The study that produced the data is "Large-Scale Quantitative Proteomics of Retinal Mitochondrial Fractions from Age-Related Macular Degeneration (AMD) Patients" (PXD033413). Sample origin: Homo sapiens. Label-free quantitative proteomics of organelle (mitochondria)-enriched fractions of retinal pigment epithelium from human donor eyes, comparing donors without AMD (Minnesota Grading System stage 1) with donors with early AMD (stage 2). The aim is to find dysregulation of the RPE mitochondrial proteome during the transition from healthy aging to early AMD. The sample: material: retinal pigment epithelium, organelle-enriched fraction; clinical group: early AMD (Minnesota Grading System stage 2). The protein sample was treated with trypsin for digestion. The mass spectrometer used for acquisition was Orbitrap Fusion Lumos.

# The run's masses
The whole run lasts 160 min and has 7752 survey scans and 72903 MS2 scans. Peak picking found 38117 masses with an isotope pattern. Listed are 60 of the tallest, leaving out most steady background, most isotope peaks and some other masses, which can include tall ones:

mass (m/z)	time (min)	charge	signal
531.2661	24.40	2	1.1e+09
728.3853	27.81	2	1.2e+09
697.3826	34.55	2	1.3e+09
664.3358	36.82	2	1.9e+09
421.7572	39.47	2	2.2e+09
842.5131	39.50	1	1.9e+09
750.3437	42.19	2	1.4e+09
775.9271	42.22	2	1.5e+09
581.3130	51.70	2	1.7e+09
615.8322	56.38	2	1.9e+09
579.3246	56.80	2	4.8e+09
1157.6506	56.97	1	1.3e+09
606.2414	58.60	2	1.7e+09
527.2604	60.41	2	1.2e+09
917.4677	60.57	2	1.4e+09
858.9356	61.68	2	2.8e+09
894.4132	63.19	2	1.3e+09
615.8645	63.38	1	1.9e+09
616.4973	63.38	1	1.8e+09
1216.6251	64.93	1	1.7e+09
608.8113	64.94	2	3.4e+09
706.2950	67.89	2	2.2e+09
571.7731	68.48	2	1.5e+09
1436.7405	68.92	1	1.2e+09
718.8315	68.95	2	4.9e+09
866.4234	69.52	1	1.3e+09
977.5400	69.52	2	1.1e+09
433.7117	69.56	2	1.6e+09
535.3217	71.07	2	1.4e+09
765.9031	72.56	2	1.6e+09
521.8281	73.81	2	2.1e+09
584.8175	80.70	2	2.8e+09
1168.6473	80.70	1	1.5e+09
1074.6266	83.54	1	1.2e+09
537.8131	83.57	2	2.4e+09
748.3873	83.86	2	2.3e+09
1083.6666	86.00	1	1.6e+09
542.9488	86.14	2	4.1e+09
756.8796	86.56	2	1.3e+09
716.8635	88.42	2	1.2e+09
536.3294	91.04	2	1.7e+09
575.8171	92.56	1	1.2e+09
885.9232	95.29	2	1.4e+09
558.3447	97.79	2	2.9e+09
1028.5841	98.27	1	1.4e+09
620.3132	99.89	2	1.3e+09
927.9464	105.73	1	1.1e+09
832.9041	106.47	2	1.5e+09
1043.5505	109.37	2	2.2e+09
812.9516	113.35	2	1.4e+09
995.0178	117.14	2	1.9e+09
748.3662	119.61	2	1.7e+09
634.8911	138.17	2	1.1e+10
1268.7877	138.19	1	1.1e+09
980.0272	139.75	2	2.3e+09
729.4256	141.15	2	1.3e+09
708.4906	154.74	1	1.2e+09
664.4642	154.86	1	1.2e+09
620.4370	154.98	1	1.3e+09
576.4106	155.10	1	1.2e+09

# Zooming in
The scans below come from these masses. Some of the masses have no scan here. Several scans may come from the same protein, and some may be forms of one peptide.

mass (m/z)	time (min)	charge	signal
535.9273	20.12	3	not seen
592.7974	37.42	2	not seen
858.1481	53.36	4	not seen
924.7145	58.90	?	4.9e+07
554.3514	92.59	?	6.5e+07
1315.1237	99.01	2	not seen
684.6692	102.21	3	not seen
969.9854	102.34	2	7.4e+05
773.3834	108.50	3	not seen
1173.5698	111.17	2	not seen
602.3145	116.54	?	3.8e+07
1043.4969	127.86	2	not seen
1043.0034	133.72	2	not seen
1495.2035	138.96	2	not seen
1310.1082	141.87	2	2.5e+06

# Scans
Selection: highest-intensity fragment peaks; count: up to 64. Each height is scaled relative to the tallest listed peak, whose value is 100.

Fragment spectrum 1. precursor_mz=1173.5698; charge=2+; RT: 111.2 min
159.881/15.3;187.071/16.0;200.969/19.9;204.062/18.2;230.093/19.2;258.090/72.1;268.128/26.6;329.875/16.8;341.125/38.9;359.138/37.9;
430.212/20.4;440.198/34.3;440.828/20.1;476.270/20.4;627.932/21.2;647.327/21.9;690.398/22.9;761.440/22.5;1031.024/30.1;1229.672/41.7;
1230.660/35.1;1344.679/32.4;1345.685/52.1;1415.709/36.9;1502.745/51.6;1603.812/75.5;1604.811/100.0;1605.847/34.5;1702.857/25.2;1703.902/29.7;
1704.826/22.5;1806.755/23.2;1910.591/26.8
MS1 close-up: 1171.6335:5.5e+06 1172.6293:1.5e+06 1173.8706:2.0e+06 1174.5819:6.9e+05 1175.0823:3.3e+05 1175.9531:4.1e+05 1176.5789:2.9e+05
Interpreted peaks:
1604.811,y15 13C
1603.812,y15
1345.685,y12 13C
1502.745,y14
1229.672,y11
341.125,int(PC[+57.0215]T-18)
359.138,int(PC[+57.0215]T)
1415.709,y13
1344.679,y12
1031.024,y19^2+
268.128,b3-18
1702.857,y16
690.398,y6
761.440,y7
476.270,y4
187.071,b2
Possible peptides:
* GEVPC[+57.0215]TVTSAS[+27.9949]PLEEATLSELK [0.90]
From: ATP synthase peripheral stalk subunit OSCP, mitochondrial (ATP5PO, P48047)

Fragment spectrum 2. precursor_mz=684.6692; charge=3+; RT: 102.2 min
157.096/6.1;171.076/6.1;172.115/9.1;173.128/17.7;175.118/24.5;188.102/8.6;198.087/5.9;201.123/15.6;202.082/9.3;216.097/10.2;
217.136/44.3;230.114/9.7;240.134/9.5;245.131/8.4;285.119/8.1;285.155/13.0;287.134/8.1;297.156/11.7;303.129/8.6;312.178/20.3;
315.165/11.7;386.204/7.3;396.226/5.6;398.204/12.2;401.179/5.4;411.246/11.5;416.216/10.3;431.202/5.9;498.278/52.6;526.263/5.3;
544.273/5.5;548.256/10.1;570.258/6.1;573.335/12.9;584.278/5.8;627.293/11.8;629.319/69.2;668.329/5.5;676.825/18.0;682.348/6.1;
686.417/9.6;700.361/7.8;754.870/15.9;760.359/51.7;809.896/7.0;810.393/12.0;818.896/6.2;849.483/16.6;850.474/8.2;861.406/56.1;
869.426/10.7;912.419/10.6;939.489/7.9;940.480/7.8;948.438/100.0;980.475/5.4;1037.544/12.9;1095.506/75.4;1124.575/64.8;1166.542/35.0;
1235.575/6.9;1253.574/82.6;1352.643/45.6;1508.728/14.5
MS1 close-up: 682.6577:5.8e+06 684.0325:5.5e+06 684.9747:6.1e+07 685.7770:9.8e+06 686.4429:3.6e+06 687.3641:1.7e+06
Interpreted peaks:
948.438,y8
1253.574,y11
1095.506,y9
629.319,y5
861.406,y7
498.278,y4
760.359,y6
1352.643,y12
1166.542,y10
175.118,y1
312.178,y2
676.825,y12^2+
173.128,a2
754.870,y14^2+
201.123,b2
1508.728,y14
285.155,int(QGV)
398.204,b4-18
810.393,y15-17^2+
627.293,y11^2+
297.156,b3-18
315.165,b3
411.246,y3
869.426,y16^2+
416.216,b4
216.097,int(NT)
548.256,y9^2+
230.114,int(TQ)
202.082,int(SN)
303.129,int(SNT)
188.102,int(NT-28)
285.119,int(SNT-18)
287.134,int(TQG)
939.489,b10-18
940.480,b10-17
700.361,b7
386.204,int(TQGV)
809.896,y15-18^2+
1235.575,y11-18
818.896,y15^2+
682.348,b7-18
157.096,int(GV)
431.202,y7^2+
198.087,int(NT-18)
544.273,b5
401.179,int(NTQG)
526.263,b5-18
Possible peptides:
* LSNTQGVVSAFSTMMSVHR [0.99]
From: ATP synthase peripheral stalk subunit OSCP, mitochondrial (ATP5PO, P48047)
Another precursor seems to contribute: MISGMYLGEIVR/2 at m/z 684.85, with b2 245.131, y5 573.335, y6 686.417, y7 849.483, y9 1037.544, y10 1124.575

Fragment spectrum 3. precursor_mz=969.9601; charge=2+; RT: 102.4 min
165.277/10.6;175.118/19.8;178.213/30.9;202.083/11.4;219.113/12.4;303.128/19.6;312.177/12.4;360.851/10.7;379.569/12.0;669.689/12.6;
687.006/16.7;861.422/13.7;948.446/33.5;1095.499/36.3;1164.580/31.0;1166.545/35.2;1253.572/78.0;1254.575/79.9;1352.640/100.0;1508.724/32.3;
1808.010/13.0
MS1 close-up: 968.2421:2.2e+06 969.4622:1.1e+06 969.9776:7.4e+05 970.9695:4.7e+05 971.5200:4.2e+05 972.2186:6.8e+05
Relative to scan 2, this peptide measures about 113.08 Da lighter. The peaks in common include that scan's y2, y7, y8, y9, y10, y11, y12 and y14. Shifted by that mass: scan 2's b3 to 202.083 (b2 here), b4 to 303.128 (b3 here).
Interpreted peaks:
1352.640,y12
1254.575,y11 13C
1253.572,y11
1095.499,y9
1166.545,y10
948.446,y8
1508.724,y14
175.118,y1
303.128,b3
861.422,y7
219.113,int(AF)
312.177,y2
202.083,b2
Possible peptides:
* SNTQGVVSAFSTMMSVHR [0.99]
From: ATP synthase peripheral stalk subunit OSCP, mitochondrial (ATP5PO, P48047)

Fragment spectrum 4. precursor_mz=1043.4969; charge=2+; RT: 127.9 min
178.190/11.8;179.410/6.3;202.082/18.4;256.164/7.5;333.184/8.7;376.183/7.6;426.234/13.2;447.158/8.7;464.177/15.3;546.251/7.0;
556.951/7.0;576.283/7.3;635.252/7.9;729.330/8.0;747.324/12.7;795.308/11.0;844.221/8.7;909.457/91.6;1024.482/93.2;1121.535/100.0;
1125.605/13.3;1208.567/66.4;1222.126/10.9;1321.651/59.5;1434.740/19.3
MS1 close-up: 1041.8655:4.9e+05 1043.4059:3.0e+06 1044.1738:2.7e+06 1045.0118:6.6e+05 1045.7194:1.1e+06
Interpreted peaks:
1121.535,y9
1024.482,y8
909.457,y7
1208.567,y10
1321.651,y11
1434.740,y12
202.082,b2
464.177,b4
747.324,b7-18
576.283,y4
546.251,int(PN[+0.9840]SVF)
Possible peptides:
* SNFDSTLISPN[+0.9840]SVFSQWR [0.98]
From: 5,6-dihydroxyindole-2-carboxylic acid oxidase (TYRP1, P17643)

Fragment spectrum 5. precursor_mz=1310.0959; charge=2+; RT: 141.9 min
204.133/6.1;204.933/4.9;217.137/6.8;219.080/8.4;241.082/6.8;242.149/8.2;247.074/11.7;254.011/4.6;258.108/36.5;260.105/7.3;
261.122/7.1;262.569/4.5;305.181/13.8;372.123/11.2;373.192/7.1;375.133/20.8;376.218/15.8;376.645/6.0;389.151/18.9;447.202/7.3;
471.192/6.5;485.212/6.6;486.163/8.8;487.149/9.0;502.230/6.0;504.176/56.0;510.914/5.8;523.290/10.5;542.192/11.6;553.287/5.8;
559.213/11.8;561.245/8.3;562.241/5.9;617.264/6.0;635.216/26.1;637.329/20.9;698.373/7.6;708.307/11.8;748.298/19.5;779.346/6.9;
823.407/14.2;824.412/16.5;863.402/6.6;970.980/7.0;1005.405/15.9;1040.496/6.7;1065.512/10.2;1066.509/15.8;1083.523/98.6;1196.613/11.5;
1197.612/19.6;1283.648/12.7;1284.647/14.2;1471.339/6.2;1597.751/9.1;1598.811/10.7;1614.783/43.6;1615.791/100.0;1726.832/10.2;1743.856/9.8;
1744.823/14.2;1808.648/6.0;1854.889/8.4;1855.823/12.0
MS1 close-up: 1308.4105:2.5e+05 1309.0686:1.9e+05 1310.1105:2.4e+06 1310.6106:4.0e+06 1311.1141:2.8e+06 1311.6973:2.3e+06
Interpreted peaks:
1083.523,y9
504.176,b4
1614.783,y14
258.108,int(QE)
635.216,b5
637.329,y6
375.133,b3
748.298,b6
389.151,int(MQE)
1005.405,b8
1066.509,y9-17
376.218,y4
823.407,y7
1284.647,y11 13C
305.181,y3
1283.648,y11
247.074,b2
1196.613,y10
523.290,y5
1065.512,y9-18
1743.856,y15
1597.751,y14-17
487.149,b4-17
486.163,b4-18
219.080,a2
561.245,int(PYWN)
242.149,int(LQ)
447.202,int(PYW)
260.105,int(MQ)
261.122,int(PY)
373.192,int(MLQ)
779.346,int(PYWNFA)
204.133,y2
502.230,int(QEML)
Possible peptides:
* DMQEMLQEPSFSLPYWNFATGK [0.99]
From: 5,6-dihydroxyindole-2-carboxylic acid oxidase (TYRP1, P17643)

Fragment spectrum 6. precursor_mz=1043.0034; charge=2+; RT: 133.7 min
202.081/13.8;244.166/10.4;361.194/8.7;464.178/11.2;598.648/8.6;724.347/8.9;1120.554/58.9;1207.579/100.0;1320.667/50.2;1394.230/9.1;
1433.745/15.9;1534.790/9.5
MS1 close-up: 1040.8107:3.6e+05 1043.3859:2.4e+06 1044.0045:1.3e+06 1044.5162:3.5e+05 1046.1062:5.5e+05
Compared with scan 4, the neutral mass is about 0.99 Da lighter. Shared peaks include that scan's b2 and b4. Shifted by that mass: scan 4's y9 to 1120.554, y10 to 1207.579, y11 to 1320.667, y12 to 1433.745.
Interpreted peaks:
1207.579,y10
1120.554,y9
1320.667,y11
1433.745,y12
202.081,b2
464.178,b4
1534.790,y13
361.194,y2
Possible peptides:
* SNFDSTLISPNSVFSQWR [0.90]
From: 5,6-dihydroxyindole-2-carboxylic acid oxidase (TYRP1, P17643)

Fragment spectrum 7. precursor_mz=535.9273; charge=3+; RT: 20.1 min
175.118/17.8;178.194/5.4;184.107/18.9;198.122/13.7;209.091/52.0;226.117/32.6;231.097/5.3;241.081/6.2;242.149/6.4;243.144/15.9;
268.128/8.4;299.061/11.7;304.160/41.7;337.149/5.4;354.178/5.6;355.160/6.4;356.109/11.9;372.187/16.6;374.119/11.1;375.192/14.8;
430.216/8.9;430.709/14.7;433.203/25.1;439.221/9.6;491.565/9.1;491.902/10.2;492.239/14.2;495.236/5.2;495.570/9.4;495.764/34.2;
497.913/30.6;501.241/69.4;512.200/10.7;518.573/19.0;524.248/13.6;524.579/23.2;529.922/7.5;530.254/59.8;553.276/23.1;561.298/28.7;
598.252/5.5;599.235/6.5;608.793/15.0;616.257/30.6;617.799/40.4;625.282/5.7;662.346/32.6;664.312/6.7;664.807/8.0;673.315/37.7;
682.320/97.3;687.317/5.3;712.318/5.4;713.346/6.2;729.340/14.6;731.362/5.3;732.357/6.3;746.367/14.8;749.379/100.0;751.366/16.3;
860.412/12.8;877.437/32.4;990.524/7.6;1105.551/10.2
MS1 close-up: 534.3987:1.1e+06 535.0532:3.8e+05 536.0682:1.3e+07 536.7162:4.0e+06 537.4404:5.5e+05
Interpreted peaks:
749.379,y6
682.320,y11^2+
530.254,parent-17^3+
304.160,y2
617.799,y10^2+
673.315,y11-18^2+
495.764,y8^2+
662.346,y5
226.117,b2-17
877.437,y7
497.913,y12^3+
616.257,b5
561.298,y4
433.203,y3
553.276,y9^2+
175.118,y1
372.187,b3
243.144,b2
608.793,y10-18^2+
375.192,y6^2+
746.367,y12^2+
430.709,y7-17^2+
729.340,b6
860.412,y7-17
356.109,int(EED-18)
374.119,int(EED)
1105.551,y9
439.221,y7^2+
430.216,y7-18^2+
990.524,y8
529.922,parent-18^3+
599.235,b5-17
242.149,int(LQ)
355.160,b3-17
732.357,y6-17
354.178,b3-18
598.252,b5-18
712.318,b6-17
731.362,y6-18
Possible peptides:
* NKEEDLQSTKEER [0.99]
From: Endoplasmic reticulum lectin 1 (ERLEC1, Q96DZ1)

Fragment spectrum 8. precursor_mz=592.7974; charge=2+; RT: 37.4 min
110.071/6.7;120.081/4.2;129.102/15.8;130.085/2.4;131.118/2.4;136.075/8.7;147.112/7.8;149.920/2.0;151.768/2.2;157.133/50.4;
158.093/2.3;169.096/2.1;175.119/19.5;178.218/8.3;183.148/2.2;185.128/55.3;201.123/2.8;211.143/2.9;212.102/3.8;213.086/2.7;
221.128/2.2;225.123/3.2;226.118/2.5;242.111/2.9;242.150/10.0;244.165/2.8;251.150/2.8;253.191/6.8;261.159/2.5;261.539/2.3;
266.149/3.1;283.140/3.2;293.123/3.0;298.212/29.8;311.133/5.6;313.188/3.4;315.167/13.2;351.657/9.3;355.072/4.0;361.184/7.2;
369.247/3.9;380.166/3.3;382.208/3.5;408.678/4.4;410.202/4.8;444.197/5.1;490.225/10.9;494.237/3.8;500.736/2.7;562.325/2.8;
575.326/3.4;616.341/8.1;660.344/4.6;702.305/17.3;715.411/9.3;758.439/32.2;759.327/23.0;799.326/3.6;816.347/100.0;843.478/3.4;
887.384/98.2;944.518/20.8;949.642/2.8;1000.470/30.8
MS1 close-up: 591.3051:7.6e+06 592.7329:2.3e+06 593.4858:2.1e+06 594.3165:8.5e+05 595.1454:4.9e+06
Interpreted peaks:
816.347,y8
887.384,y9
185.128,b2
157.133,a2
1000.470,y10
298.212,b3
759.327,y7
175.119,y1
702.305,y6
490.225,y4
242.150,int(LAG)
351.657,y6^2+
361.184,y3
444.197,y9^2+
408.678,y8^2+
369.247,b4
212.102,int(GGP)
799.326,y8-17
380.166,y7^2+
283.140,int(AGGP)
500.736,y10^2+
213.086,int(PD)
158.093,y1-17
Possible peptides:
* ALLAGGPDEADR [0.99]
From: Lysosomal dipeptide transporter MFSD1 (MFSD1, Q9H3U5)

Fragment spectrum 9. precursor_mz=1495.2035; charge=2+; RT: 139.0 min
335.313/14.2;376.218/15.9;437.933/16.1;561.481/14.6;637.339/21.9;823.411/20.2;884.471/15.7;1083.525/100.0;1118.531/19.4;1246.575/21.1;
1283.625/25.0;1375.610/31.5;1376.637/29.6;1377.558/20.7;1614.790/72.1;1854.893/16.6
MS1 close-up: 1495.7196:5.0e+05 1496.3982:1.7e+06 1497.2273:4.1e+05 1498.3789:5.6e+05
Compared with scan 5, this peptide measures about 370.22 Da heavier. Recurring here: scan 5's y4, y6, y7, y9, y11 and y14. Moved by the same mass: scan 5's b6 to 1118.531 (b9 here), b8 to 1375.610 (b11 here).
Interpreted peaks:
1083.525,y9
1614.790,y14
1375.610,b11
1283.625,y11
637.339,y6
1246.575,b10
823.411,y7
1118.531,b9
1854.893,y16-17
376.218,y4
Possible peptides:
* LEKDMQEMLQEPSFSLPYWNFATGK [0.90]
From: 5,6-dihydroxyindole-2-carboxylic acid oxidase (TYRP1, P17643)

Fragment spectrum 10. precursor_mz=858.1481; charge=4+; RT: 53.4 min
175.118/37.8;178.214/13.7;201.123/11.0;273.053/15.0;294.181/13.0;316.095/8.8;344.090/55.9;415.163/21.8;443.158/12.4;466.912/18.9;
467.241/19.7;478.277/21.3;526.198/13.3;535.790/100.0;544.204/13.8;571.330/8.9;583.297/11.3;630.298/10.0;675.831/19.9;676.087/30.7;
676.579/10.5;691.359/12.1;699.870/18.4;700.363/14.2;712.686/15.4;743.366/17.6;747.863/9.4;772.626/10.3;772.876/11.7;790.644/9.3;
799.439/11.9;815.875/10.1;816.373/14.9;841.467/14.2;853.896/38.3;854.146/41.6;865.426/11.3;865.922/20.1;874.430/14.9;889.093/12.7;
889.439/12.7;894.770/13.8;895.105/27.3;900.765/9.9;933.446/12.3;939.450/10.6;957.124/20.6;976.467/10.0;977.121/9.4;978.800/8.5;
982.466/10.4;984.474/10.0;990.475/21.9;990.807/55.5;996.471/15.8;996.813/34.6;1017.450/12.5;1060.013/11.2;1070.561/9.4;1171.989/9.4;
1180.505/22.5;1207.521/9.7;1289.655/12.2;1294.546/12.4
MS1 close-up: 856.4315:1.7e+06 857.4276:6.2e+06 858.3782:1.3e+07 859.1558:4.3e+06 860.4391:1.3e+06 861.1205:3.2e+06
Interpreted peaks:
535.790,y8^2+
344.090,b3
854.146,parent-17^4+ 13C
853.896,parent-17^4+
175.118,y1
996.813,y25^3+ 13C
1180.505,b21^2+
415.163,a4
478.277,y7^2+
865.922,y14-17^2+
466.912,y11^3+
699.870,y11^2+
996.471,y25^3+
712.686,y17^3+
273.053,b2
874.430,y14^2+
544.204,b5
526.198,b5-18
1294.546,b12
443.158,b4
691.359,y11-17^2+
799.439,y6
583.297,y14^3+
865.426,y14-18^2+
1060.013,y17-17^2+
201.123,int(VT)
900.765,y22^3+
1207.521,b11
1171.989,b21-17^2+
1070.561,y8
571.330,y4
316.095,a3
Possible peptides:
* C[+39.9949]EAVTADSRPHSPQYPHDGRDDREVWPLR [0.75]
From: 5,6-dihydroxyindole-2-carboxylic acid oxidase (TYRP1, P17643), if the peptide is right

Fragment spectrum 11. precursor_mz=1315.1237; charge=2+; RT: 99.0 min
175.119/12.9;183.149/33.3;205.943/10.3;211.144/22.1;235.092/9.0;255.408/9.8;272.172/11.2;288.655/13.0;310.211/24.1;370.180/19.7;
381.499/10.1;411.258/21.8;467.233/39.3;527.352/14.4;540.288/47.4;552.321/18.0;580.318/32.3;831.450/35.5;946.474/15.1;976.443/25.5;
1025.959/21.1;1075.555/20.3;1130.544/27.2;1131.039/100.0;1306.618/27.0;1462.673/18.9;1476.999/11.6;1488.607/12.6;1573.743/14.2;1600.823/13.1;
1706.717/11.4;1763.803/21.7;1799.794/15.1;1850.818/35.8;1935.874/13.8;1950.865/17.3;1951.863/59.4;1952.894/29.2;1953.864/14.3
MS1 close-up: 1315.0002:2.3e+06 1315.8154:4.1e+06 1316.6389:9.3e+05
Interpreted peaks:
540.288,y5
467.233,b4
831.450,y7
580.318,b5
1130.544,y20^2+
1306.618,parent-17^2+
310.211,int(PLV)
411.258,int(PLVT)
370.180,b3
552.321,a5
1950.865,y17
946.474,y8
175.119,y1
272.172,y2
Possible peptides:
* C[+39.9949]ILPLVTSGDEEEEKDYKGPNPR [0.40]
From: Endoplasmic reticulum lectin 1 (ERLEC1, Q96DZ1), if the peptide is right

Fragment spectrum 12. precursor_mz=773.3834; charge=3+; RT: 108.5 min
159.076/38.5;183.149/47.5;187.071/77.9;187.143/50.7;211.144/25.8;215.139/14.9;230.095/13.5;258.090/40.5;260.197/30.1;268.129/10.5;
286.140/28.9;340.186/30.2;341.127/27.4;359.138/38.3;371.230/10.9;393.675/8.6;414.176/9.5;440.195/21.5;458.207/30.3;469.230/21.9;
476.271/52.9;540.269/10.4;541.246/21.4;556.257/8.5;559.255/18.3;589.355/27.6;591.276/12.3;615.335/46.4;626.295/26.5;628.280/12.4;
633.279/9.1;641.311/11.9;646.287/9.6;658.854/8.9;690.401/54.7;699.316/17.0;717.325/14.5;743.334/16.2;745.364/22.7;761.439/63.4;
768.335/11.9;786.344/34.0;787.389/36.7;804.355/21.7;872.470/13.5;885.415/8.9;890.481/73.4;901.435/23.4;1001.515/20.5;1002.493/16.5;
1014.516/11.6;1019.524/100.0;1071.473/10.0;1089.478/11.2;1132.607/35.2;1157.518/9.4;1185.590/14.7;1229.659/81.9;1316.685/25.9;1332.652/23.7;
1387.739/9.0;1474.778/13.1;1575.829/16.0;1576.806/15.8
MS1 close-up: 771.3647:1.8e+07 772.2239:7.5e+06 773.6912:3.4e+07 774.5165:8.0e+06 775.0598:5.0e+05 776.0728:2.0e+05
Against scan 1, this peptide measures about 28.00 Da lighter. The peaks in common include that scan's b2, y4, y6, y7 and y11. Moved by the same mass: scan 1's y12 to 1316.685, y13 to 1387.739.
Interpreted peaks:
1019.524,y9
1229.659,y11
187.071,b2
890.481,y8
761.439,y7
690.401,y6
476.271,y4
183.149,int(PL-28)
615.335,y11^2+
258.090,int(PC[+57.0215])
159.076,a2
359.138,int(PC[+57.0215]T)
1132.607,y10
458.207,int(VPC[+57.0215]T)
340.186,int(PLE)
260.197,y2
286.140,b3
589.355,y5
341.127,int(PC[+57.0215]T-18)
1316.685,y12
211.144,int(PL)
469.230,int(PLEE)
1001.515,y9-18
559.255,int(PC[+57.0215]TVT)
1002.493,y9-17
743.334,b7
230.095,int(PC[+57.0215]-28)
872.470,y8-18
641.311,int(PLEEAT)
1089.478,b11
371.230,y3-18
268.129,b3-18
540.269,int(PLEEA)
1071.473,b11-18
646.287,int(PC[+57.0215]TVTS)
1387.739,y13
658.854,y12^2+
Possible peptides:
* GEVPC[+57.0215]TVTSASPLEEATLSELK [0.99]
From: ATP synthase peripheral stalk subunit OSCP, mitochondrial (ATP5PO, P48047)
Another precursor seems to contribute: TIFGNLNPVWEEK/2 at m/z 773.90, with b2 215.139, y4 591.276, y7 901.435, y10 1185.590, y11 1332.652

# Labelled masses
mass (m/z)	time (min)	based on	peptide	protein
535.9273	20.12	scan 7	NKEEDLQSTKEER	ERLEC1
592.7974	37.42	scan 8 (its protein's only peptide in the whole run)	ALLAGGPDEADR	MFSD1 (rests on one peptide)
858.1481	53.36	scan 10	C[+39.9949]EAVTADSRPHSPQYPHDGRDDREVWPLR (uncertain)	TYRP1, if the peptide is right
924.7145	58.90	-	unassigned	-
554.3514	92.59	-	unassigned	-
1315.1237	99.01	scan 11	C[+39.9949]ILPLVTSGDEEEEKDYKGPNPR (only a guess)	ERLEC1, if the peptide is right
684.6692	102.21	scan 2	LSNTQGVVSAFSTMMSVHR	ATP5PO
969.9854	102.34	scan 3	SNTQGVVSAFSTMMSVHR	ATP5PO
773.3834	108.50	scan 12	GEVPC[+57.0215]TVTSASPLEEATLSELK	ATP5PO
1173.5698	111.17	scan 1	GEVPC[+57.0215]TVTSAS[+27.9949]PLEEATLSELK	ATP5PO
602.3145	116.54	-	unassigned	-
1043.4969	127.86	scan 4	SNFDSTLISPN[+0.9840]SVFSQWR	TYRP1
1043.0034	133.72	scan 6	SNFDSTLISPNSVFSQWR	TYRP1
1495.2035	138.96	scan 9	LEKDMQEMLQEPSFSLPYWNFATGK	TYRP1
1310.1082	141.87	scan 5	DMQEMLQEPSFSLPYWNFATGK	TYRP1

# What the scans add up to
- Scans 1, 2, 3 and 12: 3 peptides of ATP synthase peripheral stalk subunit OSCP, mitochondrial (ATP5PO, P48047). These scans cover residues 118-158 of its 213 residues.
- Scans 4, 5, 6 and 9: 3 peptides of 5,6-dihydroxyindole-2-carboxylic acid oxidase (TYRP1, P17643). These scans cover residues 231-255 and 270-287 of its 537 residues. Scan 10 may belong here too.